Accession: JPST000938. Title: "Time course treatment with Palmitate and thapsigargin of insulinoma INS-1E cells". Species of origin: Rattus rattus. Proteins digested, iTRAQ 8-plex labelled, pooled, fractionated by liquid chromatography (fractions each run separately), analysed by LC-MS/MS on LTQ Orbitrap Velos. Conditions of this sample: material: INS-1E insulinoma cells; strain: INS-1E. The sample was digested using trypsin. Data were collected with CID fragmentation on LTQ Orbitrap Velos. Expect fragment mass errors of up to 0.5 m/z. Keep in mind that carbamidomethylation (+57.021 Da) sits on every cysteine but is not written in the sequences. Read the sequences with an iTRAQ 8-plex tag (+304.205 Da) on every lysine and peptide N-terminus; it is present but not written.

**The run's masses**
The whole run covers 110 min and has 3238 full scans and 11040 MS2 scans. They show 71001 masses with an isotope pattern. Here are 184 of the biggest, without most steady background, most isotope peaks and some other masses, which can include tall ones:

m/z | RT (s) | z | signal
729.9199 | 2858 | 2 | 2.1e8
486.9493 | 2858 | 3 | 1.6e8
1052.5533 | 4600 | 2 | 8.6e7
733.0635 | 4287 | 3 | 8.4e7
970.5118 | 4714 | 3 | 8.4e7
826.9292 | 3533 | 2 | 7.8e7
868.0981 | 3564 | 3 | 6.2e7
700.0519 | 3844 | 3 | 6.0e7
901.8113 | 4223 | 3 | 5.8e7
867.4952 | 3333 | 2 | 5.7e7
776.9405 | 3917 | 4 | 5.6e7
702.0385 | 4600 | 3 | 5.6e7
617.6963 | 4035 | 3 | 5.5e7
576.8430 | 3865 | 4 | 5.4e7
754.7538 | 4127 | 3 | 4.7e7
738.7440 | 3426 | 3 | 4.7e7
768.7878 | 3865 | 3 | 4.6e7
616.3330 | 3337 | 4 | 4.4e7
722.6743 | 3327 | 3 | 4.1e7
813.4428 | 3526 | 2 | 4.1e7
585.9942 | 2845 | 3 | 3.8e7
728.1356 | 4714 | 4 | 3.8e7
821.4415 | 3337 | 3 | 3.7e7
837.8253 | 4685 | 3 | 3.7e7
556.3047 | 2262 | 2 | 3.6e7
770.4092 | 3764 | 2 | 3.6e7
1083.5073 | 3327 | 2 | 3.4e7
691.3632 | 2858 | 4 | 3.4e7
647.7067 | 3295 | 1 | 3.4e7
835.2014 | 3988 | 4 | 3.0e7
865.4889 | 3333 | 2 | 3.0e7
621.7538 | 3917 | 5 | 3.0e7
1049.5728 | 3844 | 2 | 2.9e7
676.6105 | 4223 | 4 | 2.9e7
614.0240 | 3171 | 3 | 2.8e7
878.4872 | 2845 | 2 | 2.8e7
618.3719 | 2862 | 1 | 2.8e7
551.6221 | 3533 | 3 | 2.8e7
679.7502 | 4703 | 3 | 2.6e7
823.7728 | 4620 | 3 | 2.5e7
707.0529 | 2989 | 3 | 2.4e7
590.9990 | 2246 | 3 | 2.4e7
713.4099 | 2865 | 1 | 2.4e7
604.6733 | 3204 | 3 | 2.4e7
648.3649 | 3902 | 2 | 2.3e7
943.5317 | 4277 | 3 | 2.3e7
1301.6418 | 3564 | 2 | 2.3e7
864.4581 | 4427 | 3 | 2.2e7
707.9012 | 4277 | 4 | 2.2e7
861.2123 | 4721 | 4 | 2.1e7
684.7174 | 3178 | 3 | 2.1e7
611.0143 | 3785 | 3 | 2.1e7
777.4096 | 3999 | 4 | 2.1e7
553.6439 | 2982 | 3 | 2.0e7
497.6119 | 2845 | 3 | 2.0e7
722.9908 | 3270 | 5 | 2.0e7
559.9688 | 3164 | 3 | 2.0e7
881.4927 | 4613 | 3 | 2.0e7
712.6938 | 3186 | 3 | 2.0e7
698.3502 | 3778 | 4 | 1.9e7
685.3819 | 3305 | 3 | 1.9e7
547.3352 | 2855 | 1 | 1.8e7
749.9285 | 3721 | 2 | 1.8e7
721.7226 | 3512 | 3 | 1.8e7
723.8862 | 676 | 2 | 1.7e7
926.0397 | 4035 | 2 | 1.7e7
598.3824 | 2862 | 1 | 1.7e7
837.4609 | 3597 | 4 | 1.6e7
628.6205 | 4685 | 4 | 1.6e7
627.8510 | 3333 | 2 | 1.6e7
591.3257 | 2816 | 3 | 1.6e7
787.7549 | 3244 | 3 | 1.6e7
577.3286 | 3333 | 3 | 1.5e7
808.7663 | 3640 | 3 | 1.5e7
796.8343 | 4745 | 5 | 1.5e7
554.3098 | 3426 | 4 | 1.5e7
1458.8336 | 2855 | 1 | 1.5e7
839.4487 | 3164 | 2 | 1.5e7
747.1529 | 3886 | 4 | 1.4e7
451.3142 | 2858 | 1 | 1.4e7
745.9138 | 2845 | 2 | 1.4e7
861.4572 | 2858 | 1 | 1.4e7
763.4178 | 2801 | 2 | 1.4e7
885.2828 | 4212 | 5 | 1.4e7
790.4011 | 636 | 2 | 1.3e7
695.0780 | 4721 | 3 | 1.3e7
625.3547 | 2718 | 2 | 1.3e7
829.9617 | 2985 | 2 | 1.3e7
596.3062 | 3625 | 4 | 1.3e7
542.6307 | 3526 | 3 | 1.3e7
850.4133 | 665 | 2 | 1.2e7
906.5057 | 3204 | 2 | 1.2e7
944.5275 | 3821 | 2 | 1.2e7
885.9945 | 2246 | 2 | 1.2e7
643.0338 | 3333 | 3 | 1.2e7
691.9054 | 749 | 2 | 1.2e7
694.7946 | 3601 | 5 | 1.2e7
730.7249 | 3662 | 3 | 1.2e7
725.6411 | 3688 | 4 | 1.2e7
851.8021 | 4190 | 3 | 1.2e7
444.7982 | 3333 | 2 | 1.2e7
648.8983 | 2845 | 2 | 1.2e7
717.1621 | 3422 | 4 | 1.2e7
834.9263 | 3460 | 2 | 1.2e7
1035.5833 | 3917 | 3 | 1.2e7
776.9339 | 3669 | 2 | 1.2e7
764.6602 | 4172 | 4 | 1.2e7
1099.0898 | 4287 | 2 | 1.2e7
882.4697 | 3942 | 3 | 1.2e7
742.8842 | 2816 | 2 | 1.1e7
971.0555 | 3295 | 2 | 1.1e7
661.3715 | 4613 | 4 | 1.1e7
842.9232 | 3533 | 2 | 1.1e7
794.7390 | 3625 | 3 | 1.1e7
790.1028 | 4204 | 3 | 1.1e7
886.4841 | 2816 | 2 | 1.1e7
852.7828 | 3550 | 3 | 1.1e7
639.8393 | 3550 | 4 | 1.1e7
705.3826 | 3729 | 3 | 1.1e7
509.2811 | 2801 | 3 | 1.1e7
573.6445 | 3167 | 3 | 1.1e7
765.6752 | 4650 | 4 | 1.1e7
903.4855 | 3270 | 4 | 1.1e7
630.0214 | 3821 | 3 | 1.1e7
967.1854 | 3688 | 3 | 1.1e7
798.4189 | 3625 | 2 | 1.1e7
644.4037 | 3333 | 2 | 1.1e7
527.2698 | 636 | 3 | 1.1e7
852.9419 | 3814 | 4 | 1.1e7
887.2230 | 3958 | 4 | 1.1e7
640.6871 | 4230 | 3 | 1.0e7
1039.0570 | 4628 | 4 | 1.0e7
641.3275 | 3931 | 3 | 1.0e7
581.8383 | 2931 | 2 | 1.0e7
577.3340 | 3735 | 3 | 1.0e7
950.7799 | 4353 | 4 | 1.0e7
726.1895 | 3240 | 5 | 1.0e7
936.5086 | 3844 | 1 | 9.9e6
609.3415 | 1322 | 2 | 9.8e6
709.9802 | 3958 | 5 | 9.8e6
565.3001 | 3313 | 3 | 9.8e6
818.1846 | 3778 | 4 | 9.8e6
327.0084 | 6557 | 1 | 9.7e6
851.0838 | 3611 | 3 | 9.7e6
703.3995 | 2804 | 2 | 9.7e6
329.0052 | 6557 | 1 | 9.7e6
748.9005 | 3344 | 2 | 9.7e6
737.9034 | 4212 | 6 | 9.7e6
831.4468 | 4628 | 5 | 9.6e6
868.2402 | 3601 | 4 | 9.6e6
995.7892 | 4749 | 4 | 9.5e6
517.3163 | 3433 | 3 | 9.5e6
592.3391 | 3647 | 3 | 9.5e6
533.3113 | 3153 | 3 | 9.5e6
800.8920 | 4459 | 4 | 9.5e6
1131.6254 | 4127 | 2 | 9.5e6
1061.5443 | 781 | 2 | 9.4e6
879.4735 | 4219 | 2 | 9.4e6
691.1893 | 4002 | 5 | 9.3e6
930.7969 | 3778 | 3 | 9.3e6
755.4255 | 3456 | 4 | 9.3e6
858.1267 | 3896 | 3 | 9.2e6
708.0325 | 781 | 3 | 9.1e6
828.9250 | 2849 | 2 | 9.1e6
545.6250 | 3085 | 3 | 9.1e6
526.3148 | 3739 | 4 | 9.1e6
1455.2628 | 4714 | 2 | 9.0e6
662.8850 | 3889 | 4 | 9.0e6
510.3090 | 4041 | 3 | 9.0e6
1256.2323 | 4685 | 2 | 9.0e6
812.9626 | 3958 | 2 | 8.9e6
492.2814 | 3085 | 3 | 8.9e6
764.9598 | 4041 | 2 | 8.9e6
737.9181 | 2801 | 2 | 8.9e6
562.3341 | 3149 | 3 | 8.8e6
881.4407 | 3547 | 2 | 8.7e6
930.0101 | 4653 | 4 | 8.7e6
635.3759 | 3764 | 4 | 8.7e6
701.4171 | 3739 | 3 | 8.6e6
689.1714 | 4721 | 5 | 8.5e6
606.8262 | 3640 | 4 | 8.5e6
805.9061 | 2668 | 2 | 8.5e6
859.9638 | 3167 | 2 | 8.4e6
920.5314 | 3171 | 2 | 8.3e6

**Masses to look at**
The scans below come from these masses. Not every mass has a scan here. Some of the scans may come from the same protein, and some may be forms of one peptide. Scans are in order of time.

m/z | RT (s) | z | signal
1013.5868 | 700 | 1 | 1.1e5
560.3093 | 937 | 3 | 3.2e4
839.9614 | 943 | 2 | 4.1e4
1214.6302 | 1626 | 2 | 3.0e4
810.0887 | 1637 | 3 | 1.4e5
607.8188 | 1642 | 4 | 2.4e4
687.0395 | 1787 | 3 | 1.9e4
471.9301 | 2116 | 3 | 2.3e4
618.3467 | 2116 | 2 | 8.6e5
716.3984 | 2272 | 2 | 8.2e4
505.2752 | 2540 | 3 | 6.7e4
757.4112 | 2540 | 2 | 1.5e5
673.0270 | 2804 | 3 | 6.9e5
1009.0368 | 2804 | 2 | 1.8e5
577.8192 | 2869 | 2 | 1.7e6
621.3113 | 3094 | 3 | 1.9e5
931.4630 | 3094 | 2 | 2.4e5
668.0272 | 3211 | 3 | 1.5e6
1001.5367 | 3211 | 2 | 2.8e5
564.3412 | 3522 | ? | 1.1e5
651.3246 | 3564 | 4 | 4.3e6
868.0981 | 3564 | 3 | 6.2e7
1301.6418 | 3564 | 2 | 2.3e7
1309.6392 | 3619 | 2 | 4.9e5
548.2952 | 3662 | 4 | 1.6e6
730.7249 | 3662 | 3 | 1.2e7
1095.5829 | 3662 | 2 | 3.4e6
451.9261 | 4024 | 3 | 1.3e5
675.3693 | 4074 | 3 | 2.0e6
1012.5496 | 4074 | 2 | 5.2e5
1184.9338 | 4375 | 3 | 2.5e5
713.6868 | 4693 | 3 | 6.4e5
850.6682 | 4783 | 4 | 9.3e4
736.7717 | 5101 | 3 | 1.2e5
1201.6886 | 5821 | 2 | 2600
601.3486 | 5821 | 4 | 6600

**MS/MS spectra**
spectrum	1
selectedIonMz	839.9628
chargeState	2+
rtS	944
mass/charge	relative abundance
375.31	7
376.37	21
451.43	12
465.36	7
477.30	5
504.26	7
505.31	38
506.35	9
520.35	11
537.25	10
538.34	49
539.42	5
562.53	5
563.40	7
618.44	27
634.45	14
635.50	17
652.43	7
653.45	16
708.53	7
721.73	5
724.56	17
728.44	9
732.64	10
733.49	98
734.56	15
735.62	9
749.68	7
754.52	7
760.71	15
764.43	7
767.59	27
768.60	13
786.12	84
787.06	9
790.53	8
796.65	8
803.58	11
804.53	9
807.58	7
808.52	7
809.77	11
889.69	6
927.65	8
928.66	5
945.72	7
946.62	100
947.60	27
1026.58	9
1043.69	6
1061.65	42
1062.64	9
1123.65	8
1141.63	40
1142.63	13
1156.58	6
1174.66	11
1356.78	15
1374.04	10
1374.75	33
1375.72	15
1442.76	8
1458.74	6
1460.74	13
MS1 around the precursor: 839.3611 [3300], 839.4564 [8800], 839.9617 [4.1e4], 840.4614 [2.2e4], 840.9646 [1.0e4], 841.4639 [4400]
Assigned peaks: 451.43 [y1], 538.34 [y2], 653.45 [y3], 889.69 [y5], 946.62 [y6], 1061.65 [y7], 1174.66 [y8], 652.43 [y9(2+)], 376.37 [b1], 505.31 [b2], 618.44 [b3], 733.49 [b4], 790.53 [b5], 927.65 [b6], 1026.58 [b7], 1141.63 [b8], 520.35 [y2-H2O], 635.50 [y3-H2O], 1043.69 [y7-H2O], 1156.58 [y8-H2O], 1123.65 [b8-H2O], 477.30 [a2], 506.35 [b2 isotope], 539.42 [y2 isotope], 947.60 [y6 isotope], 1062.64 [y7 isotope], 1142.63 [b8 isotope]
Possible peptides:
1) AEIN[+0.9840]GHVDSK [99%]
Source protein: Histone-lysine N-methyltransferase 2D (Kmt2d, A0A0G2JVD6, Rattus norvegicus)

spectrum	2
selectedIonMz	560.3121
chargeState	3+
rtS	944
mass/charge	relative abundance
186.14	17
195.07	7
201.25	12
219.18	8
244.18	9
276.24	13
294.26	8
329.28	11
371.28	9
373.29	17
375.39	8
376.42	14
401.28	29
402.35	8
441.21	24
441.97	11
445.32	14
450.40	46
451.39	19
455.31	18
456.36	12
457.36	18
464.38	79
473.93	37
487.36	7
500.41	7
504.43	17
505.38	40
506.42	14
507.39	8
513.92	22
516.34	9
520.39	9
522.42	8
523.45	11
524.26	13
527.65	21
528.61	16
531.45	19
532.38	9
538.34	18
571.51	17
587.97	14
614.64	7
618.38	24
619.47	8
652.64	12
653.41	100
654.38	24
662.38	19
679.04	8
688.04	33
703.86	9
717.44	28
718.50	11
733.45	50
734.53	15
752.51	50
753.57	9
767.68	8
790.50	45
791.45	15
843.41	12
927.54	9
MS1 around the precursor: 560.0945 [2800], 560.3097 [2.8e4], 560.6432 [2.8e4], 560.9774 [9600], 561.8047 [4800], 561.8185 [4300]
The same neutral mass as scan 1, at another charge and at about the same time. Recurring here: that scan's b3, b4, b5, b6, y1, y2, y3 and y9(2+).
Assigned peaks: 451.39 [y1], 538.34 [y2], 653.41 [y3], 752.51 [y4], 445.32 [y5(2+)], 473.93 [y6(2+)], 531.45 [y7(2+)], 587.97 [y8(2+)], 652.64 [y9(2+)], 505.38 [b2], 618.38 [b3], 733.45 [b4], 790.50 [b5], 927.54 [b6], 464.38 [b6(2+)], 513.92 [b7(2+)], 571.51 [b8(2+)], 520.39 [y2-H2O], 487.36 [b2-H2O], 455.31 [b6-H2O(2+)], 506.42 [b2 isotope], 619.47 [b3 isotope], 654.38 [y3 isotope], 753.57 [y4 isotope], 791.45 [b5 isotope]
Possible peptides:
1) AEIN[+0.9840]GHVDSK [99%]
Source protein: Histone-lysine N-methyltransferase 2D (Kmt2d, A0A0G2JVD6, Rattus norvegicus)

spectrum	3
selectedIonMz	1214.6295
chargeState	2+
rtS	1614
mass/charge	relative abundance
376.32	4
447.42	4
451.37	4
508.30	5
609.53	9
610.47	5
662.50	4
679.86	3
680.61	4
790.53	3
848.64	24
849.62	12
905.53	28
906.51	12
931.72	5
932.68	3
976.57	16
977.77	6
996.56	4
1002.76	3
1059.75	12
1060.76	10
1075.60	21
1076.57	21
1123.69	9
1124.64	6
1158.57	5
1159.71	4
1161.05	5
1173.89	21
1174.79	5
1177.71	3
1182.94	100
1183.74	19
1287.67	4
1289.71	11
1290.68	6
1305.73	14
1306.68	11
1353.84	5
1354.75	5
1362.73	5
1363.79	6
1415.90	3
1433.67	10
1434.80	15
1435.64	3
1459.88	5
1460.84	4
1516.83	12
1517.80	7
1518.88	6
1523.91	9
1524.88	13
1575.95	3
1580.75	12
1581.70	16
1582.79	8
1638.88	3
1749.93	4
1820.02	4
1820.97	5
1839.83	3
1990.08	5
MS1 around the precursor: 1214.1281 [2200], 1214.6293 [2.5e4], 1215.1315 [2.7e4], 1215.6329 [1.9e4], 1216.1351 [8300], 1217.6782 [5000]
Assigned peaks: 451.37 [y1], 508.30 [y2], 609.53 [y3], 680.61 [y4], 848.64 [y6], 1123.69 [y9], 1353.84 [y11], 1523.91 [y13], 1638.88 [y14], 376.32 [b1], 447.42 [b2], 790.53 [b5], 905.53 [b6], 976.57 [b7], 1075.60 [b8], 1305.73 [b10], 1362.73 [b11], 1433.67 [b12], 1580.75 [b13], 1820.02 [b16], 1434.80 [y12-H2O], 1749.93 [y15-NH3], 1158.57 [b9-H2O], 1287.67 [b10-H2O], 1415.90 [b12-H2O], 610.47 [y3 isotope], 849.62 [y6 isotope], 906.51 [b6 isotope], 977.77 [b7 isotope], 1124.64 [y9 isotope], 1306.68 [b10 isotope], 1354.75 [y11 isotope], 1363.79 [b11 isotope], 1435.64 [y12-H2O isotope], 1820.97 [b16 isotope]
Possible peptides:
1) AASQQDAVTEGAM[+15.9949]PAATGK [99%]
Source protein: Myb-binding protein 1A (Mybbp1a, O35821, Rattus norvegicus)

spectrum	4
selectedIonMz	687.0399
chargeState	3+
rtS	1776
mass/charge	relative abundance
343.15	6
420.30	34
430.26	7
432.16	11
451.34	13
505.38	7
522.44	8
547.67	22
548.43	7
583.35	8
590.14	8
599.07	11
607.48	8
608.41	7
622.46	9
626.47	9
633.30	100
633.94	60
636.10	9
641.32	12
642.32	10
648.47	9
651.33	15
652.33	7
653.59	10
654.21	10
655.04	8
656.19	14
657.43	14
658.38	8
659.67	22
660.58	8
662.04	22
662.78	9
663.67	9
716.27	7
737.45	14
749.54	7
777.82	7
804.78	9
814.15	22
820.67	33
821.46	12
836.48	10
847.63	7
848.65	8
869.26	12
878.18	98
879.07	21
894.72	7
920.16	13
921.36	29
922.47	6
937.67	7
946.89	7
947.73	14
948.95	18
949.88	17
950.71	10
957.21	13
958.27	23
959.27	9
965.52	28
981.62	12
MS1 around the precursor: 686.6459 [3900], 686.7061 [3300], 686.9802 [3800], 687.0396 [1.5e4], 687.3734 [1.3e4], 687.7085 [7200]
Assigned peaks: 451.34 [y1], 607.48 [y2], 894.72 [y5], 981.62 [y6], 662.04 [y9(2+)], 820.67 [y12(2+)], 420.30 [b1], 737.45 [b4], 836.48 [b5], 965.52 [b6], 583.35 [b8(2+)], 633.94 [b9(2+)]
Possible peptides:
1) DSTEVEISTGERK [99%]
Source protein: Dedicator of cytokinesis 7 (Dock7, A0A8I6ACL2, Rattus norvegicus)

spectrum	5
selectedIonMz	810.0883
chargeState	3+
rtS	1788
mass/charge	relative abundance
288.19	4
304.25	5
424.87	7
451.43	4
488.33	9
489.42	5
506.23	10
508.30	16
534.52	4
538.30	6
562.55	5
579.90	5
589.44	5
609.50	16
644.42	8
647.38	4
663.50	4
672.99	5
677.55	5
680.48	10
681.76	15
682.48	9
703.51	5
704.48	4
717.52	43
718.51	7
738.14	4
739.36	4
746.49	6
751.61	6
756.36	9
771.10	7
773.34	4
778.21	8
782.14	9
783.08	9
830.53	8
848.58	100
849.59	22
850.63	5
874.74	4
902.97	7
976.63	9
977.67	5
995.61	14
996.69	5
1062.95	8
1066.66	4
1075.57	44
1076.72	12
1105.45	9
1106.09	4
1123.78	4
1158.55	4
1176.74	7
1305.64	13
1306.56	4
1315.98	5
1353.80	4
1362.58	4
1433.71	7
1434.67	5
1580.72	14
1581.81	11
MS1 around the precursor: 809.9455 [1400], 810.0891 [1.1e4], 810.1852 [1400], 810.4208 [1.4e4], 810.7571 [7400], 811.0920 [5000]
The same neutral mass as scan 3, at another charge, but 3 min later. The peaks in common include that scan's b13, y1, y2, y3, y4, y6, y9 and y11.
Assigned peaks: 451.43 [y1], 508.30 [y2], 609.50 [y3], 680.48 [y4], 751.61 [y5], 848.58 [y6], 424.87 [y6(2+)], 995.61 [y7], 1066.66 [y8], 1123.78 [y9], 562.55 [y9(2+)], 1353.80 [y11], 677.55 [y11(2+)], 976.63 [b7], 1075.57 [b8], 1176.74 [b9], 1305.64 [b10], 1362.58 [b11], 681.76 [b11(2+)], 1433.71 [b12], 717.52 [b12(2+)], 1580.72 [b13], 663.50 [y4-NH3], 1158.55 [b9-H2O], 579.90 [b9-H2O(2+)], 672.99 [b11-H2O(2+)], 782.14 [b13-H2O(2+)], 506.23 [a3], 830.53 [y6-H2O or b14-H2O(2+)], 849.59 [y6 isotope], 996.69 [y7 isotope], 1076.72 [b8 isotope], 1306.56 [b10 isotope], 1434.67 [b12 isotope], 1581.81 [b13 isotope]
Possible peptides:
1) AASQQDAVTEGAM[+15.9949]PAATGK [99%]
Source protein: Myb-binding protein 1A (Mybbp1a, O35821, Rattus norvegicus)

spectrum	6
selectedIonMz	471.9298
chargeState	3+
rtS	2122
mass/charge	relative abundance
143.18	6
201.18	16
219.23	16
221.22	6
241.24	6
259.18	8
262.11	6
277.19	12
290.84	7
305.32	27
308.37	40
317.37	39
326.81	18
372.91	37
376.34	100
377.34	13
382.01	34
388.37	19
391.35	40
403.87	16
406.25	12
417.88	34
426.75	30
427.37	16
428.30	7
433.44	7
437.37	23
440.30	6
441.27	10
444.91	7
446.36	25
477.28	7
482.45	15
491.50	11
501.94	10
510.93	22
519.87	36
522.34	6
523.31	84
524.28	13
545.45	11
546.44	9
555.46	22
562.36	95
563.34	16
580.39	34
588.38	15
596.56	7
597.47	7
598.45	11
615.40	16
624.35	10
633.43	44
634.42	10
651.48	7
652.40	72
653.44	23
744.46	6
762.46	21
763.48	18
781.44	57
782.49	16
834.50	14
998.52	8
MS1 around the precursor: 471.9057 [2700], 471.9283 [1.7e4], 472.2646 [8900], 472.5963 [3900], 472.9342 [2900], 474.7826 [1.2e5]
Assigned peaks: none
Possible peptides: unknown

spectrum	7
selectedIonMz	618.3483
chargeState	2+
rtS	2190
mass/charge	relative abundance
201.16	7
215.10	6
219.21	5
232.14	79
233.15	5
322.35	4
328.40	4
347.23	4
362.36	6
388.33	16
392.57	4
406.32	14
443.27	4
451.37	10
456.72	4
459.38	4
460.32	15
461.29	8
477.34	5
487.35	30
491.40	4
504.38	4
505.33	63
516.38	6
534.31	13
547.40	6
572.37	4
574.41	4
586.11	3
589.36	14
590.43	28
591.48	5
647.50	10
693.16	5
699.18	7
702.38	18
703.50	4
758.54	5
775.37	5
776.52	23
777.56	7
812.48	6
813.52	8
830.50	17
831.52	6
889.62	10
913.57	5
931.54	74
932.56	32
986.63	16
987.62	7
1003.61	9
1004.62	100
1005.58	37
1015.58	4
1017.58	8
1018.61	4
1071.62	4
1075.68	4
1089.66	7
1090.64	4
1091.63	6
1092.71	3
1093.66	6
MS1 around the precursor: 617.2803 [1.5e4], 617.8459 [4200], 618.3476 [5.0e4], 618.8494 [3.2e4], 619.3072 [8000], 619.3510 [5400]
Assigned peaks: 232.14 [y2], 477.34 [y4], 534.31 [y5], 775.37 [y7], 388.33 [y7(2+)], 362.36 [b1], 574.41 [b3], 702.38 [b4], 1004.62 [b7], 215.10 [y2-NH3], 460.32 [y4-NH3], 443.27 [b2-H2O], 986.63 [b7-H2O], 703.50 [b4 isotope], 1005.58 [b7 isotope]
Possible peptides:
1) GVLQGMNGR [35%]
Source protein: Elastin microfibril interfacer 1 (Emilin1, A0A8I6AGS7, Rattus norvegicus), if the peptide is right

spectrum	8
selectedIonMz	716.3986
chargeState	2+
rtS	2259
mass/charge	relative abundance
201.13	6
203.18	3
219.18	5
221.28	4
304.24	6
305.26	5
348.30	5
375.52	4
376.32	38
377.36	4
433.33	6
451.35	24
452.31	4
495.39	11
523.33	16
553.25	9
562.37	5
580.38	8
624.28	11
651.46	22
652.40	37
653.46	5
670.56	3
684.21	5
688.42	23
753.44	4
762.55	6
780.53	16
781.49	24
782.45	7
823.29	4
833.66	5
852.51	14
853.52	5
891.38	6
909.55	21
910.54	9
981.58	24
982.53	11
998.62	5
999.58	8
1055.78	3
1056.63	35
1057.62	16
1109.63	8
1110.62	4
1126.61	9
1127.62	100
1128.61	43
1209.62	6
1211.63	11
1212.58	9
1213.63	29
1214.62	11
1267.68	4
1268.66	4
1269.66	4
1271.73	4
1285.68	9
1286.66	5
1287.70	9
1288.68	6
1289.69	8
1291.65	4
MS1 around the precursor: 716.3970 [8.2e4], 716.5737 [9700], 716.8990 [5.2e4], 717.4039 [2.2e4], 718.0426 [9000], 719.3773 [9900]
Assigned peaks: 451.35 [y1], 580.38 [y2], 651.46 [y3], 780.53 [y4], 909.55 [y5], 1056.63 [y6], 376.32 [b1], 523.33 [b2], 652.40 [b3], 781.49 [b4], 852.51 [b5], 981.58 [b6], 433.33 [y1-H2O], 562.37 [y2-H2O], 762.55 [y4-H2O], 348.30 [a1], 495.39 [a2], 753.44 [a4], 377.36 [b1 isotope], 452.31 [y1 isotope], 653.46 [b3 isotope], 782.45 [b4 isotope], 853.52 [b5 isotope], 910.54 [y5 isotope], 982.53 [b6 isotope], 1057.62 [y6 isotope]
Possible peptides:
1) AFEEAEK [99%]
Source protein: Transitional endoplasmic reticulum ATPase (Vcp, P46462, Rattus norvegicus)

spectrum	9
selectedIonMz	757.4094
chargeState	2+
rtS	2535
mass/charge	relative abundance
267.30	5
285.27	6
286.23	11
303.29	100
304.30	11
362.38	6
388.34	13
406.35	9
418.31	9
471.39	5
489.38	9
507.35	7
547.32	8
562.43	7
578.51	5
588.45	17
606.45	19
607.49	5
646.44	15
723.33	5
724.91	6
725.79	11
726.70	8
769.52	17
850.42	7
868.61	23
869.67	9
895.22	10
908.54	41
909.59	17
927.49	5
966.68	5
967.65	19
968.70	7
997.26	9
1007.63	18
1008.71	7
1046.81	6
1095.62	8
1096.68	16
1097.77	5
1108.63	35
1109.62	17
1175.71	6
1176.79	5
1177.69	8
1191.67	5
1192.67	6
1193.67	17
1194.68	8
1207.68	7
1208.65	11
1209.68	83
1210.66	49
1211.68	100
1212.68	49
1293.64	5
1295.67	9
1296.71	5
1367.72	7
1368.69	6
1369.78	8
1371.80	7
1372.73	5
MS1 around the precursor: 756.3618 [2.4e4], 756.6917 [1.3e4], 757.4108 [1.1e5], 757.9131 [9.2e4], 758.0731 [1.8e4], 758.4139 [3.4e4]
Assigned peaks: 303.29 [y2], 418.31 [y3], 547.32 [y4], 646.44 [y5], 908.54 [y7], 1007.63 [y8], 1108.63 [y9], 406.35 [b1], 507.35 [b2], 606.45 [b3], 769.52 [b4], 868.61 [b5], 967.65 [b6], 1096.68 [b7], 1211.68 [b8], 285.27 [y2-H2O], 286.23 [y2-NH3], 489.38 [b2-H2O], 588.45 [b3-H2O], 1193.67 [b8-H2O], 578.51 [a3], 607.49 [b3 isotope], 869.67 [b5 isotope], 909.59 [y7 isotope], 968.70 [b6 isotope], 1008.71 [y8 isotope], 1097.77 [b7 isotope], 1109.62 [y9 isotope], 1194.68 [b8-H2O isotope], 1212.68 [b8 isotope]
Possible peptides:
1) TTVYVVEDQR [99%]
Source protein: Cysteine-rich and transmembrane domain-containing protein 1 (Cystm1, D3ZR95, Rattus norvegicus)

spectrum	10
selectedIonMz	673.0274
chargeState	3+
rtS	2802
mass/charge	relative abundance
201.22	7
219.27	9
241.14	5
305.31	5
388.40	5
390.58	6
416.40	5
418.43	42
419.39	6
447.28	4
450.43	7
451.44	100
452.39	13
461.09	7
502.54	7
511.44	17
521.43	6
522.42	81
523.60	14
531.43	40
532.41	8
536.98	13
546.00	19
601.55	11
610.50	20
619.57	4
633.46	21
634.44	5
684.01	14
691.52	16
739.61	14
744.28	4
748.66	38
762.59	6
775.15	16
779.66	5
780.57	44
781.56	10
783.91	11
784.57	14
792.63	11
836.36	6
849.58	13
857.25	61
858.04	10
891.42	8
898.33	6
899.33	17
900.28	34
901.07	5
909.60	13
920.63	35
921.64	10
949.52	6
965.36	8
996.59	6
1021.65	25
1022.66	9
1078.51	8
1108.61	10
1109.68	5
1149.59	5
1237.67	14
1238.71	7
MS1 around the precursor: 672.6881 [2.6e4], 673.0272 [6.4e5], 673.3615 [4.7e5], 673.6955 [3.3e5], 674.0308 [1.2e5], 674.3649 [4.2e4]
Assigned peaks: 451.44 [y1], 522.42 [y2], 780.57 [y4], 909.60 [y5], 996.59 [y6], 418.43 [b1], 531.43 [b2], 691.52 [b3], 792.63 [b4], 849.58 [b5], 920.63 [b6], 461.09 [b6(2+)], 1021.65 [b7], 511.44 [b7(2+)], 1108.61 [b8], 1237.67 [b9], 619.57 [b9(2+)], 684.01 [b10(2+)], 748.66 [b11(2+)], 783.91 [b12(2+)], 633.46 [y3-H2O], 762.59 [y4-H2O], 502.54 [b7-H2O(2+)], 546.00 [b8-H2O(2+)], 610.50 [b9-H2O(2+)], 739.61 [b11-H2O(2+)], 775.15 [b12-H2O(2+)], 419.39 [b1 isotope], 452.39 [y1 isotope], 523.60 [y2 isotope], 532.41 [b2 isotope], 781.56 [y4 isotope], 921.64 [b6 isotope], 1022.66 [b7 isotope], 1109.68 [b8 isotope], 1238.71 [b9 isotope]
Possible peptides:
1) IICTGATSEEEAK [99%]
Source protein: TATA box-binding protein-like 1 (rCG_41948, A6JUP5, Rattus norvegicus)

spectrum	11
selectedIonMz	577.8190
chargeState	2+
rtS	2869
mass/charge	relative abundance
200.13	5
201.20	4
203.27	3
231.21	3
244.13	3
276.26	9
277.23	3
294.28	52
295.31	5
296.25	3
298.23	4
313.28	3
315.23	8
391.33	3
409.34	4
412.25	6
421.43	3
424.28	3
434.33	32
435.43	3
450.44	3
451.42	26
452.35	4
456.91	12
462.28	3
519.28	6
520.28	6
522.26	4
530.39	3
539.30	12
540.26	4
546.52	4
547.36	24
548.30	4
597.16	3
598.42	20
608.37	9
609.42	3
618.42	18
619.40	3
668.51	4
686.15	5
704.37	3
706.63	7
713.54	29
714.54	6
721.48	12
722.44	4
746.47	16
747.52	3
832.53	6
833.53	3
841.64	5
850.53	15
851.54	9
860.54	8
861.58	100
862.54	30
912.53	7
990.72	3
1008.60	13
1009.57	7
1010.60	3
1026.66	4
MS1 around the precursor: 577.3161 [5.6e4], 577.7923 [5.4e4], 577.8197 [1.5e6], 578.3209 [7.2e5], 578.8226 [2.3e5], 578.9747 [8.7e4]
Assigned peaks: 276.26 [y2], 450.44 [y4], 608.37 [y6], 721.48 [y7], 434.33 [b1], 547.36 [b2], 618.42 [b3], 861.58 [b6-H2O], 435.43 [b1 isotope], 548.30 [b2 isotope], 609.42 [y6 isotope], 619.40 [b3 isotope], 722.44 [y7 isotope], 862.54 [b6-H2O isotope]
Possible peptides:
1) ELASSSTR [95%]
Source protein: Collagen alpha-1(XVII) chain (Col17a1, A0A0G2K449, Rattus norvegicus)

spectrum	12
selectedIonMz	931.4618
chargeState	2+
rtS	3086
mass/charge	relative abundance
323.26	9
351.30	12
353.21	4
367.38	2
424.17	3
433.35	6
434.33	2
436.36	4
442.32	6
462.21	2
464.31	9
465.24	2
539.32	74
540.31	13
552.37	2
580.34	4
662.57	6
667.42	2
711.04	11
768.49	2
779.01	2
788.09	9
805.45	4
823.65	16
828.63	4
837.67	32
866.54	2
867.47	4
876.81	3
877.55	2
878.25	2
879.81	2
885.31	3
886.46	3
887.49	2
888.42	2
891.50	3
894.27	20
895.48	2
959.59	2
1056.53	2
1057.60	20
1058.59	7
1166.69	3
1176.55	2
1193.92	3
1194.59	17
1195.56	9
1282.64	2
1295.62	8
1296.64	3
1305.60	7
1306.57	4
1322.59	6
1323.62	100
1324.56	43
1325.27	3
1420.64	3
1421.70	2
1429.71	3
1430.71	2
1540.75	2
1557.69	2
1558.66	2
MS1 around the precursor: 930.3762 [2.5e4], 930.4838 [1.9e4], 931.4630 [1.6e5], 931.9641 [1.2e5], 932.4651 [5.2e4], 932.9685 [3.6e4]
Assigned peaks: 442.32 [y5], 539.32 [y6], 805.45 [y8], 1195.56 [y12], 1282.64 [y13], 1429.71 [y14], 433.35 [b1], 580.34 [b2], 667.42 [b3], 768.49 [b4], 1057.60 [b7], 1194.59 [b8], 1323.62 [b9], 1420.64 [b10], 711.04 [b10(2+)], 788.09 [b12(2+)], 837.67 [b13(2+)], 894.27 [b14(2+)], 1176.55 [b8-H2O], 1305.60 [b9-H2O], 1557.69 [b12-NH3], 552.37 [a2], 1166.69 [a8], 1295.62 [a9], 434.33 [b1 isotope], 540.31 [y6 isotope], 1058.59 [b7 isotope], 1324.56 [b9 isotope], 1421.70 [b10 isotope], 1430.71 [y14 isotope], 1558.66 [b12-NH3 isotope]
Possible peptides:
1) QFSTSSDHEPPGVLG [99%]
Source protein: TBC1 domain family member 9B (Tbc1d9b, F1LRL4, Rattus norvegicus)

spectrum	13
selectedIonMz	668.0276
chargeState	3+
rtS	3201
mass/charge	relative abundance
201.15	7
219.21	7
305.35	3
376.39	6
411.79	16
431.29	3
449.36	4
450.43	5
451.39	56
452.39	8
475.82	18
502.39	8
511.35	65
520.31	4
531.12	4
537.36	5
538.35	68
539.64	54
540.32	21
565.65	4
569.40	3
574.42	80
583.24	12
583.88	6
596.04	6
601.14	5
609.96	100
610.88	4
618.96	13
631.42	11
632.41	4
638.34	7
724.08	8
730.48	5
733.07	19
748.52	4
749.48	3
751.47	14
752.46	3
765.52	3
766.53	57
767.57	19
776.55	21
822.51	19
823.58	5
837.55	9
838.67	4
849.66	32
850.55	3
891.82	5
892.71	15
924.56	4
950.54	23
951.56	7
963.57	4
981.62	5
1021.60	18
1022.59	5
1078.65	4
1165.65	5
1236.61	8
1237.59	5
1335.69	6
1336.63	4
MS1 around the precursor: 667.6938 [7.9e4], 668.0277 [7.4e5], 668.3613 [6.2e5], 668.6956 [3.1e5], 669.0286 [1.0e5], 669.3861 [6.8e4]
Assigned peaks: 451.39 [y1], 538.35 [y2], 766.53 [y4], 837.55 [y5], 924.56 [y6], 981.62 [y7], 376.39 [b1], 638.34 [b3], 751.47 [b4], 822.51 [b5], 411.79 [b5(2+)], 950.54 [b6], 475.82 [b6(2+)], 1021.60 [b7], 511.35 [b7(2+)], 1078.65 [b8], 539.64 [b8(2+)], 1165.65 [b9], 583.24 [b9(2+)], 1236.61 [b10], 618.96 [b10(2+)], 1335.69 [b11], 733.07 [b12(2+)], 776.55 [b13(2+)], 520.31 [y2-H2O], 748.52 [y4-H2O], 963.57 [y7-H2O], 502.39 [b7-H2O(2+)], 574.42 [b9-H2O(2+)], 609.96 [b10-H2O(2+)], 724.08 [b12-H2O(2+)], 452.39 [y1 isotope], 752.46 [b4 isotope], 767.57 [y4 isotope], 823.58 [b5 isotope], 838.67 [y5 isotope], 951.56 [b6 isotope], 1022.59 [b7 isotope], 1237.59 [b10 isotope], 1336.63 [b11 isotope]
Possible peptides:
1) AM[+15.9949]DLAQAGSAVESK [99%]
Source protein: Ribosomal RNA processing 12 (Rrp12, M0R3M8, Rattus norvegicus)

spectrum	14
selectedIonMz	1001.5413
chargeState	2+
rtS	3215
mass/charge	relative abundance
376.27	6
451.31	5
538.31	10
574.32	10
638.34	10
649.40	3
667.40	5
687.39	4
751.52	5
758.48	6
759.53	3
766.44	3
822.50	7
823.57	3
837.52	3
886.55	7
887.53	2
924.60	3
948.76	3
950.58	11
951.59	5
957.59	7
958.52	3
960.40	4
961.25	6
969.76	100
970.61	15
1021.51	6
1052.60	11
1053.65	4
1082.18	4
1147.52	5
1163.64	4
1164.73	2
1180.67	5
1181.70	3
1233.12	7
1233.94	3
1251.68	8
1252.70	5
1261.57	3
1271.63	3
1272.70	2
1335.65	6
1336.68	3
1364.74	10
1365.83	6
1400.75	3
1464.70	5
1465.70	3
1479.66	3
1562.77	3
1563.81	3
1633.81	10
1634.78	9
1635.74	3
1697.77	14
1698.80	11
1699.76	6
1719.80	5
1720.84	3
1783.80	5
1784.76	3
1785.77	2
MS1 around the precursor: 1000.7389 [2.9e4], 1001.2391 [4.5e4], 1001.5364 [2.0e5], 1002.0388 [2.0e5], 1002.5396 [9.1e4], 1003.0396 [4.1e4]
Same neutral mass as scan 13, at another charge and at about the same time. Shared peaks include that scan's b6, b7, b11, y1, y2, y4, y5 and y6.
Assigned peaks: 451.31 [y1], 538.31 [y2], 667.40 [y3], 766.44 [y4], 837.52 [y5], 924.60 [y6], 1052.60 [y8], 1180.67 [y9], 1251.68 [y10], 1364.74 [y11], 376.27 [b1], 638.34 [b3], 751.52 [b4], 822.50 [b5], 950.58 [b6], 1021.51 [b7], 1335.65 [b11], 1464.70 [b12], 649.40 [y3-H2O], 1163.64 [y9-NH3], 1147.52 [b9-H2O], 823.57 [b5 isotope], 951.59 [b6 isotope], 1053.65 [y8 isotope], 1164.73 [y9-NH3 isotope], 1181.70 [y9 isotope], 1252.70 [y10 isotope], 1336.68 [b11 isotope], 1365.83 [y11 isotope], 1465.70 [b12 isotope]
Possible peptides:
1) AM[+15.9949]DLAQAGSAVESK [99%]
Source protein: Ribosomal RNA processing 12 (Rrp12, M0R3M8, Rattus norvegicus)

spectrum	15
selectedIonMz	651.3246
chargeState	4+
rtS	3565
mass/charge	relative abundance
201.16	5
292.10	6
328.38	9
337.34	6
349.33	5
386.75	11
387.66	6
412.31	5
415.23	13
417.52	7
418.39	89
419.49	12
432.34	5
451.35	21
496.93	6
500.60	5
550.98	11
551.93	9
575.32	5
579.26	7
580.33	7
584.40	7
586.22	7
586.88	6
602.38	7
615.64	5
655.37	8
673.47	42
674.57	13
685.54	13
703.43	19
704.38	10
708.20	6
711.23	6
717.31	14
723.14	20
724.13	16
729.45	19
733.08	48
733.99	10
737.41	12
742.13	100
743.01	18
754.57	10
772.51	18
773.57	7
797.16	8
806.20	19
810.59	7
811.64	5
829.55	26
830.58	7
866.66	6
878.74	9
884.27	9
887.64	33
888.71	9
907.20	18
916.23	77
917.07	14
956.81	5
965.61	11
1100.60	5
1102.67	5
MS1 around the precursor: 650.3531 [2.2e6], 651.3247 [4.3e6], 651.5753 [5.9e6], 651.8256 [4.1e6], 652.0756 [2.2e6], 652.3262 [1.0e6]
Assigned peaks: 432.34 [y3], 579.26 [y4], 737.41 [y6], 884.27 [y7], 1100.60 [y9], 550.98 [y9(2+)], 586.22 [y10(2+)], 742.13 [y13(2+)], 806.20 [y14(2+)], 887.64 [y15(2+)], 916.23 [y16(2+)], 965.61 [y17(2+)], 418.39 [b1], 602.38 [b3], 673.47 [b4], 772.51 [b5], 386.75 [b5(2+)], 829.55 [b6], 415.23 [y3-NH3], 733.08 [y13-H2O(2+)], 584.40 [b3-H2O], 655.37 [b4-H2O], 754.57 [b5-H2O], 1102.67 [b8-H2O], 419.49 [b1 isotope], 674.57 [b4 isotope], 773.57 [b5 isotope], 830.58 [b6 isotope]
Possible peptides:
1) IPSAVGYQPTLATDM[+15.9949]GTM[+15.9949]QER [99%]
Source protein: ATP synthase F(1) complex catalytic subunit beta, mitochondrial (Atp5f1b, P10719, Rattus norvegicus)

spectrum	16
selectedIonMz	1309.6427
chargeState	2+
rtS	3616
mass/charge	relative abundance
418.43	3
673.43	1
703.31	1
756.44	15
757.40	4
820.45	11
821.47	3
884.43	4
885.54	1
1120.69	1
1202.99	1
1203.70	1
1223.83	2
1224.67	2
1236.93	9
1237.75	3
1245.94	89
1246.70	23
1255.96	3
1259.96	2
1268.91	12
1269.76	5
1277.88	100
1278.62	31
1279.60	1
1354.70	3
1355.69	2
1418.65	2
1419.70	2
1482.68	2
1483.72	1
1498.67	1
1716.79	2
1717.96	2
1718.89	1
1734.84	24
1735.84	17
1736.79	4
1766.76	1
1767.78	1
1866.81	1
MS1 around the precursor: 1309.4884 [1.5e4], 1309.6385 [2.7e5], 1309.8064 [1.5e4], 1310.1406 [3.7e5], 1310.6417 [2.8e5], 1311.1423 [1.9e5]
Assigned peaks: 884.43 [y7], 418.43 [b1], 673.43 [b4], 1120.69 [b8], 1734.84 [b14], 885.54 [y7 isotope], 1735.84 [b14 isotope]
Possible peptides:
1) IPSAVGYQP[+15.9949]TLATDM[+31.9898]GTMQER [35%]
Source protein: ATP synthase F(1) complex catalytic subunit beta, mitochondrial (Atp5f1b, P10719, Rattus norvegicus), if the peptide is right

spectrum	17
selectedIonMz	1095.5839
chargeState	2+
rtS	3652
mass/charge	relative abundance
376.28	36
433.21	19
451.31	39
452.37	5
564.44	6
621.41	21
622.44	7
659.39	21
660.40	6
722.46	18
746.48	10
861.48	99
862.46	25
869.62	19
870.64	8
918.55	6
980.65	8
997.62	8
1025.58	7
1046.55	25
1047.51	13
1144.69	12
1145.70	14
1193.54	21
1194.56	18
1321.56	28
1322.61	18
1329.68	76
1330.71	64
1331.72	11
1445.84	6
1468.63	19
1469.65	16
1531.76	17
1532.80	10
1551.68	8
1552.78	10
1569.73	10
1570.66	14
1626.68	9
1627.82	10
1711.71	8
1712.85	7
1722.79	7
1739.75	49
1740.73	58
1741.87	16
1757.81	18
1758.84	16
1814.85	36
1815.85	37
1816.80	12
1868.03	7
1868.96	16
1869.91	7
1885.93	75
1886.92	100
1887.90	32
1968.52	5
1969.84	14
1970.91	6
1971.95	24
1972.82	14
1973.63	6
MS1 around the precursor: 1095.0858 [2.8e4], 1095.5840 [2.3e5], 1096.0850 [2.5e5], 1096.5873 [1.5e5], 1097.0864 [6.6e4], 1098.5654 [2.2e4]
Assigned peaks: 451.31 [y1], 564.44 [y2], 621.41 [y3], 722.46 [y4], 869.62 [y5], 997.62 [y6], 1144.69 [y7], 1329.68 [y9], 1531.76 [y11], 1757.81 [y13], 1814.85 [y14], 376.28 [b1], 433.21 [b2], 659.39 [b4], 746.48 [b5], 861.48 [b6], 918.55 [b7], 1046.55 [b8], 1193.54 [b9], 1321.56 [b10], 1468.63 [b11], 1569.73 [b12], 1626.68 [b13], 1739.75 [b14], 980.65 [y6-NH3], 1551.68 [b12-H2O], 1552.78 [b12-NH3], 1722.79 [b14-NH3], 452.37 [y1 isotope], 622.44 [y3 isotope], 660.40 [b4 isotope], 862.46 [b6 isotope], 870.64 [y5 isotope], 1047.51 [b8 isotope], 1194.56 [b9 isotope], 1322.61 [b10 isotope], 1330.71 [y9 isotope], 1469.65 [b11 isotope], 1532.80 [y11 isotope], 1627.82 [b13 isotope], 1758.84 [y13 isotope], 1815.85 [y14 isotope]
Possible peptides:
1) AGPESDGQFQFTGIK [99%]
Source protein: ATP synthase F(0) complex subunit k, mitochondrial (Atp5mk, Q9JJW3, Rattus norvegicus)

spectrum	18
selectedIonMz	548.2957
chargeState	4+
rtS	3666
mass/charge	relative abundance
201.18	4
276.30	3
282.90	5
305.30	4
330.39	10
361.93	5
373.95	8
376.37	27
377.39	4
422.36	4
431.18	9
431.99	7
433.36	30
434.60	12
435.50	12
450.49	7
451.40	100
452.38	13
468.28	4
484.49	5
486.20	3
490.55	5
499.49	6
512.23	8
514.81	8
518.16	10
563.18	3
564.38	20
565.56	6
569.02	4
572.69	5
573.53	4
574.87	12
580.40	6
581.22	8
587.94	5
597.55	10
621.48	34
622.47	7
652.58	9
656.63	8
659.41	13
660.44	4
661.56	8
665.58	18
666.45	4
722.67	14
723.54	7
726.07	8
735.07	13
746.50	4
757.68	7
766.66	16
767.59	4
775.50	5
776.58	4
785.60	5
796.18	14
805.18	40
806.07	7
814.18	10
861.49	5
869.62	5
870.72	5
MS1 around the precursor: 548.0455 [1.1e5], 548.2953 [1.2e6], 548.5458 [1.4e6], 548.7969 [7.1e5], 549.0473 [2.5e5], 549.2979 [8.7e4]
The same neutral mass as scan 17, in a different charge state and at about the same time. Recurring here: that scan's b4, b5, b6, y1, y2, y3, y4 and y5.
Assigned peaks: 451.40 [y1], 564.38 [y2], 621.48 [y3], 722.67 [y4], 869.62 [y5], 665.58 [y9(2+)], 766.66 [y11(2+)], 376.37 [b1], 433.36 [b2], 659.41 [b4], 330.39 [b4(2+)], 746.50 [b5], 373.95 [b5(2+)], 861.49 [b6], 597.55 [b9(2+)], 661.56 [b10(2+)], 735.07 [b11(2+)], 814.18 [b13(2+)], 656.63 [y9-H2O(2+)], 652.58 [b10-H2O(2+)], 805.18 [b13-H2O(2+)], 377.39 [b1 isotope], 452.38 [y1 isotope], 565.56 [y2 isotope], 622.47 [y3 isotope], 660.44 [b4 isotope], 723.54 [y4 isotope]
Possible peptides:
1) AGPESDGQFQFTGIK [99%]
Source protein: ATP synthase F(0) complex subunit k, mitochondrial (Atp5mk, Q9JJW3, Rattus norvegicus)

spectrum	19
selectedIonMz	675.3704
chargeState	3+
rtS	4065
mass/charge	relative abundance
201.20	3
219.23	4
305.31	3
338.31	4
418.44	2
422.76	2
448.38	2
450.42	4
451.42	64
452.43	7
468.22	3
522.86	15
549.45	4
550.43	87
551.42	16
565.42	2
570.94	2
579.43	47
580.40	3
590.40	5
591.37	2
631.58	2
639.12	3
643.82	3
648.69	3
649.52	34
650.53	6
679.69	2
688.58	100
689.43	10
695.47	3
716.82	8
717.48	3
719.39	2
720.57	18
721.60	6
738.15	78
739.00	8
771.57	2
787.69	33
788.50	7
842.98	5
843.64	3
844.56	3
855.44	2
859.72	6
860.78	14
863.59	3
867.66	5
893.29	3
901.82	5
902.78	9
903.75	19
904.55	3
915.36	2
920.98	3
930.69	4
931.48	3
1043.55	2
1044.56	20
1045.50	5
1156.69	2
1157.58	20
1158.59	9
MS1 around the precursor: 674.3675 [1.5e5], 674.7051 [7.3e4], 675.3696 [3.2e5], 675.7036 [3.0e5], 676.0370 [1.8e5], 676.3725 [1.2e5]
Assigned peaks: 451.42 [y1], 550.43 [y2], 649.52 [y3], 720.57 [y4], 867.66 [y5], 468.22 [b1], 844.56 [b4], 915.36 [b5], 1044.56 [b6], 522.86 [b6(2+)], 1157.58 [b7], 579.43 [b7(2+)], 688.58 [b9(2+)], 738.15 [b10(2+)], 787.69 [b11(2+)], 631.58 [y3-H2O], 452.43 [y1 isotope], 551.42 [y2 isotope], 650.53 [y3 isotope], 1045.50 [b6 isotope], 1158.59 [b7 isotope]
Possible peptides:
1) YDNM[+15.9949]AELFAVVK [99%]
Source protein: Vacuolar protein sorting-associated protein 28 homolog (Vps28, B5DEN9, Rattus norvegicus)

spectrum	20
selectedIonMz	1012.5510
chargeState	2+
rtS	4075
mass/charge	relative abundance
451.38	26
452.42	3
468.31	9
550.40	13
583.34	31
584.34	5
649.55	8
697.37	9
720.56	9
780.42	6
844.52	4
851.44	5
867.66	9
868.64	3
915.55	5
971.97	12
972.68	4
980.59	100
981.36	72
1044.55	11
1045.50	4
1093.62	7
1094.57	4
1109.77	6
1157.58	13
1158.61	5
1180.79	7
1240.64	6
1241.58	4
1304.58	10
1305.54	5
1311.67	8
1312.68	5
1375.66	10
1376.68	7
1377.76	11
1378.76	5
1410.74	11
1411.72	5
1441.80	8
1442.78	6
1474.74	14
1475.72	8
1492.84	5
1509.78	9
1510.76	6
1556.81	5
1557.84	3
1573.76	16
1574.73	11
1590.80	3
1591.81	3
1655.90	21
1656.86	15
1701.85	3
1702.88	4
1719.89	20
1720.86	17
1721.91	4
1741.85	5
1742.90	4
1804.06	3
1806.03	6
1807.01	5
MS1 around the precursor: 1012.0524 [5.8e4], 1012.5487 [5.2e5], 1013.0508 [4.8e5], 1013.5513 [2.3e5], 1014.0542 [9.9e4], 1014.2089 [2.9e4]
Same neutral mass as scan 19, in a different charge state and at about the same time. Recurring here: scan 19's b5, b6, b7, y1, y2, y3, y4 and y5.
Assigned peaks: 451.38 [y1], 550.40 [y2], 649.55 [y3], 720.56 [y4], 867.66 [y5], 980.59 [y6], 1109.77 [y7], 1180.79 [y8], 1441.80 [y10], 468.31 [b1], 583.34 [b2], 697.37 [b3], 844.52 [b4], 915.55 [b5], 1044.55 [b6], 1157.58 [b7], 1304.58 [b8], 1375.66 [b9], 1474.74 [b10], 1573.76 [b11], 452.42 [y1 isotope], 584.34 [b2 isotope], 868.64 [y5 isotope], 1045.50 [b6 isotope], 1158.61 [b7 isotope], 1305.54 [b8 isotope], 1376.68 [b9 isotope], 1442.78 [y10 isotope], 1475.72 [b10 isotope], 1574.73 [b11 isotope]
Possible peptides:
1) YDNM[+15.9949]AELFAVVK [99%]
Source protein: Vacuolar protein sorting-associated protein 28 homolog (Vps28, B5DEN9, Rattus norvegicus)

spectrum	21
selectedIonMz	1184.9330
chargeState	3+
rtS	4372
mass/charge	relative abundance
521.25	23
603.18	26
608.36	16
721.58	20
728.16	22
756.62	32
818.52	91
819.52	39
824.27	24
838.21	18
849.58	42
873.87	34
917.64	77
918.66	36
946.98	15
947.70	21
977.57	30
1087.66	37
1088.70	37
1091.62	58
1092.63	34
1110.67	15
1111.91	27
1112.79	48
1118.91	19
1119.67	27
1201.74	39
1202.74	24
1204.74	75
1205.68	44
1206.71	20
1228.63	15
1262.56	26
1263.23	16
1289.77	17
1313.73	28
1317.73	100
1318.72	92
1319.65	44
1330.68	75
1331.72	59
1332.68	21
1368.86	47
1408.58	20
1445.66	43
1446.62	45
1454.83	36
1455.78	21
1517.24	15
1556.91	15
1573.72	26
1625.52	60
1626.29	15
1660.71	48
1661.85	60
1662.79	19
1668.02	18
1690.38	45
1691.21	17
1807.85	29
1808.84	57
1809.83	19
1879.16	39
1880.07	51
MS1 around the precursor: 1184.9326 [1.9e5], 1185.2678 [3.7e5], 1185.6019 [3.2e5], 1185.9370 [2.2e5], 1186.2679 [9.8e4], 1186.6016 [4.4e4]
Assigned peaks: 818.52 [y7], 917.64 [y8], 1087.66 [y10], 1201.74 [y11], 1330.68 [y12], 1445.66 [y13], 1573.72 [y14], 1660.71 [y15], 1807.85 [y16], 1879.16 [y17], 1118.91 [y20(2+)], 1517.24 [y27(2+)], 521.25 [b2], 608.36 [b3], 721.58 [b4], 849.58 [b5], 977.57 [b6], 1091.62 [b7], 1204.74 [b8], 1317.73 [b9], 1454.83 [b10], 728.16 [b10(2+)], 756.62 [b11(2+)], 838.21 [b12(2+)], 873.87 [b13(2+)], 946.98 [b14(2+)], 1111.91 [b17(2+)], 1262.56 [b20(2+)], 1313.73 [y12-NH3], 1556.91 [y14-NH3], 1289.77 [a9], 603.18 [y5 or b8(2+)], 819.52 [y7 isotope], 918.66 [y8 isotope], 1092.63 [b7 isotope], 1202.74 [y11 isotope], 1205.68 [b8 isotope], 1331.72 [y12 isotope], 1446.62 [y13 isotope], 1455.78 [b10 isotope], 1661.85 [y15 isotope], 1880.07 [y17 isotope]
Possible peptides:
1) SESLQQNLLHGYAFSQDENGIVSQSEVIR [99%]
Source protein: Phospholipid-transporting ATPase (Atp8a1, A6JDA0, Rattus norvegicus)

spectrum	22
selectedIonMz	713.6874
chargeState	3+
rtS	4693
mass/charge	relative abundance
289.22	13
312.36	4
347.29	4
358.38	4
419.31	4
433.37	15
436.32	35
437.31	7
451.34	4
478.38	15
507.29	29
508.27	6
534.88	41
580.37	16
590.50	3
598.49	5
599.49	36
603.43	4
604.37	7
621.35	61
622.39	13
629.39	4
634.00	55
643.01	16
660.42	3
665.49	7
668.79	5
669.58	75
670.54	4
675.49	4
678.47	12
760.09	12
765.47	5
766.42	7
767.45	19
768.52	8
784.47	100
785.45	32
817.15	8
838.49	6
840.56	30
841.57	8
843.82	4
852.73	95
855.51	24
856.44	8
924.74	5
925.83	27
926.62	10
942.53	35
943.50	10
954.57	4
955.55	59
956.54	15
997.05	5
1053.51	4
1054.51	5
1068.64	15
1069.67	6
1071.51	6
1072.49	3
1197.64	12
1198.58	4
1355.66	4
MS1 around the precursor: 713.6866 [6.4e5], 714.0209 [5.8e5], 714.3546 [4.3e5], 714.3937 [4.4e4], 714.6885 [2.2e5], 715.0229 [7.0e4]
Assigned peaks: 289.22 [y2], 436.32 [y3], 507.29 [y4], 621.35 [y5], 784.47 [y6], 855.51 [y7], 942.53 [y8], 1071.51 [y9], 433.37 [b1], 580.37 [b2], 840.56 [b4], 955.55 [b5], 478.38 [b5(2+)], 1068.64 [b6], 534.88 [b6(2+)], 1197.64 [b7], 599.49 [b7(2+)], 643.01 [b8(2+)], 1355.66 [b9], 678.47 [b9(2+)], 760.09 [b10(2+)], 817.15 [b11(2+)], 852.73 [b12(2+)], 925.83 [b13(2+)], 603.43 [y5-H2O], 604.37 [y5-NH3], 766.42 [y6-H2O], 767.45 [y6-NH3], 838.49 [y7-NH3], 1053.51 [y9-H2O], 1054.51 [y9-NH3], 675.49 [b3-H2O], 590.50 [b7-H2O(2+)], 634.00 [b8-H2O(2+)], 669.58 [b9-H2O(2+)], 665.49 [a3], 437.31 [y3 isotope], 508.27 [y4 isotope], 622.39 [y5 isotope], 768.52 [y6-NH3 isotope], 785.45 [y6 isotope], 841.57 [b4 isotope], 856.44 [y7 isotope], 943.50 [y8 isotope], 956.54 [b5 isotope], 1069.67 [b6 isotope], 1072.49 [y9 isotope], 1198.58 [b7 isotope]
Possible peptides:
1) QM[+15.9949]LFDLESAYNAFNR [99%]
Source protein: Vacuolar protein sorting-associated protein 28 homolog (Vps28, B5DEN9, Rattus norvegicus)

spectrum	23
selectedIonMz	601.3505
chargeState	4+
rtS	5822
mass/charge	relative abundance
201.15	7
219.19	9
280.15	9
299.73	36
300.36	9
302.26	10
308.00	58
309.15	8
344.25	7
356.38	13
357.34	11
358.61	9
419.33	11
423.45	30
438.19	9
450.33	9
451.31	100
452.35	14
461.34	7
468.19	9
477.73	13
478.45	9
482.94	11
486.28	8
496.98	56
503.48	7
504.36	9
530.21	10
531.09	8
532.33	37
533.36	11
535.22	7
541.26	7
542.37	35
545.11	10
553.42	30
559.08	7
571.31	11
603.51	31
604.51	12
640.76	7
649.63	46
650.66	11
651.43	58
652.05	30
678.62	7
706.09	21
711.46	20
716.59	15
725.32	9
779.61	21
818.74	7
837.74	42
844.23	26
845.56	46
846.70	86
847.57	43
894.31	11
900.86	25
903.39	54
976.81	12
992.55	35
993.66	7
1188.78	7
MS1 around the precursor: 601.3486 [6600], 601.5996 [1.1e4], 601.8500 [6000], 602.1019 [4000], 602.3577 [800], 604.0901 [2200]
Assigned peaks: 451.31 [y1], 299.73 [y2(2+)], 711.46 [y3], 356.38 [y3(2+)], 477.73 [y5(2+)], 542.37 [y6(2+)], 649.63 [y8(2+)], 706.09 [y9(2+)], 779.61 [y10(2+)], 844.23 [y11(2+)], 900.86 [y12(2+)], 419.33 [b1], 532.33 [b2], 302.26 [b3(2+)], 845.56 [b5], 423.45 [b5(2+)], 496.98 [b6(2+)], 553.42 [b7(2+)], 725.32 [b10(2+)], 846.70 [b12(2+)], 903.39 [b13(2+)], 976.81 [b14(2+)], 1188.78 [b8-H2O], 651.43 [b9-H2O(2+)], 837.74 [b12-H2O(2+)], 504.36 [a2], 603.51 [b3 or b8(2+)], 992.55 [b6 or y14(2+)], 452.35 [y1 isotope], 533.36 [b2 isotope]
Possible peptides:
1) NIAIEFLTLENEIFK [99%]
Source protein: Structural maintenance of chromosomes protein (Smc4, A0A8I5ZMN6, Rattus norvegicus)

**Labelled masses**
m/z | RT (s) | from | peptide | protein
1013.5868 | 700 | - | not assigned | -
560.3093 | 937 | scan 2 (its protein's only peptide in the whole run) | AEIN[+0.9840]GHVDSK | Kmt2d (rests on one peptide)
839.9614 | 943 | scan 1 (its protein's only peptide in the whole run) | AEIN[+0.9840]GHVDSK | Kmt2d (rests on one peptide)
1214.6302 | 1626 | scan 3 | AASQQDAVTEGAM[+15.9949]PAATGK | Mybbp1a
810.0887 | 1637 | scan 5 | AASQQDAVTEGAM[+15.9949]PAATGK | Mybbp1a
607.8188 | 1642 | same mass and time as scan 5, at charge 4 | AASQQDAVTEGAM[+15.9949]PAATGK | Mybbp1a
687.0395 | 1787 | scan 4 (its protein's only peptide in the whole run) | DSTEVEISTGERK | Dock7 (rests on one peptide)
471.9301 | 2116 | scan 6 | not assigned | -
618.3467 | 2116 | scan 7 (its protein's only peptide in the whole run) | GVLQGMNGR (only a guess) | Emilin1, if the peptide is right (rests on one peptide)
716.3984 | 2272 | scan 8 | AFEEAEK | Vcp
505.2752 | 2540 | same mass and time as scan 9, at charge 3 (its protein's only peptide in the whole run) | TTVYVVEDQR | Cystm1 (rests on one peptide)
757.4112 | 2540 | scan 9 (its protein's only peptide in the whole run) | TTVYVVEDQR | Cystm1 (rests on one peptide)
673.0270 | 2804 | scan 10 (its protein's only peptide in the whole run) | IICTGATSEEEAK | TATA box-binding protein-like 1 (A6JUP5) (rests on one peptide)
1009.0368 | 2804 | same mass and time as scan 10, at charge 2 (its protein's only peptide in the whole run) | IICTGATSEEEAK | TATA box-binding protein-like 1 (A6JUP5) (rests on one peptide)
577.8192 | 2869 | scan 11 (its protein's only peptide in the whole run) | ELASSSTR | Col17a1 (rests on one peptide)
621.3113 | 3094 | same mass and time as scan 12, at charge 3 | QFSTSSDHEPPGVLG | Tbc1d9b
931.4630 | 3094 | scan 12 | QFSTSSDHEPPGVLG | Tbc1d9b
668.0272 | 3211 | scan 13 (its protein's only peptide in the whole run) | AM[+15.9949]DLAQAGSAVESK | Rrp12 (rests on one peptide)
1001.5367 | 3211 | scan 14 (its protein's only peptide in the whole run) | AM[+15.9949]DLAQAGSAVESK | Rrp12 (rests on one peptide)
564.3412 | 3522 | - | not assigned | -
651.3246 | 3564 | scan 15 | IPSAVGYQPTLATDM[+15.9949]GTM[+15.9949]QER | Atp5f1b
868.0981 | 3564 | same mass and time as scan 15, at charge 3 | IPSAVGYQPTLATDM[+15.9949]GTM[+15.9949]QER | Atp5f1b
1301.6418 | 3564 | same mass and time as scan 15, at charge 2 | IPSAVGYQPTLATDM[+15.9949]GTM[+15.9949]QER | Atp5f1b
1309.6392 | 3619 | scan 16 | IPSAVGYQP[+15.9949]TLATDM[+31.9898]GTMQER (only a guess) | Atp5f1b, if the peptide is right
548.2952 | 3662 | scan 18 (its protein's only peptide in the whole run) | AGPESDGQFQFTGIK | Atp5mk (rests on one peptide)
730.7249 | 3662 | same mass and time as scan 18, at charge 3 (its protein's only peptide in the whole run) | AGPESDGQFQFTGIK | Atp5mk (rests on one peptide)
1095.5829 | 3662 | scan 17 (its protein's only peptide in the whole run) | AGPESDGQFQFTGIK | Atp5mk (rests on one peptide)
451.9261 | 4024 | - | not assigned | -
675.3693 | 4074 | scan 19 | YDNM[+15.9949]AELFAVVK | Vps28
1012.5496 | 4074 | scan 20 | YDNM[+15.9949]AELFAVVK | Vps28
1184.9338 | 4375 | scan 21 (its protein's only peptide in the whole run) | SESLQQNLLHGYAFSQDENGIVSQSEVIR | Atp8a1 (rests on one peptide)
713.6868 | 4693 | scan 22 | QM[+15.9949]LFDLESAYNAFNR | Vps28
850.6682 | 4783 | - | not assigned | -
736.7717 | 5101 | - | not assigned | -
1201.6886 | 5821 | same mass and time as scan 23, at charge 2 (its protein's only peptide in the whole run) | NIAIEFLTLENEIFK | Smc4 (rests on one peptide)
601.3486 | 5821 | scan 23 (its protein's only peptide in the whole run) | NIAIEFLTLENEIFK | Smc4 (rests on one peptide)

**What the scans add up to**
- Scans 19, 20 and 22: 2 peptides of Vacuolar protein sorting-associated protein 28 homolog (Vps28, B5DEN9, Rattus norvegicus). These scans cover residues 43-54 and 210-224 of its 228 residues.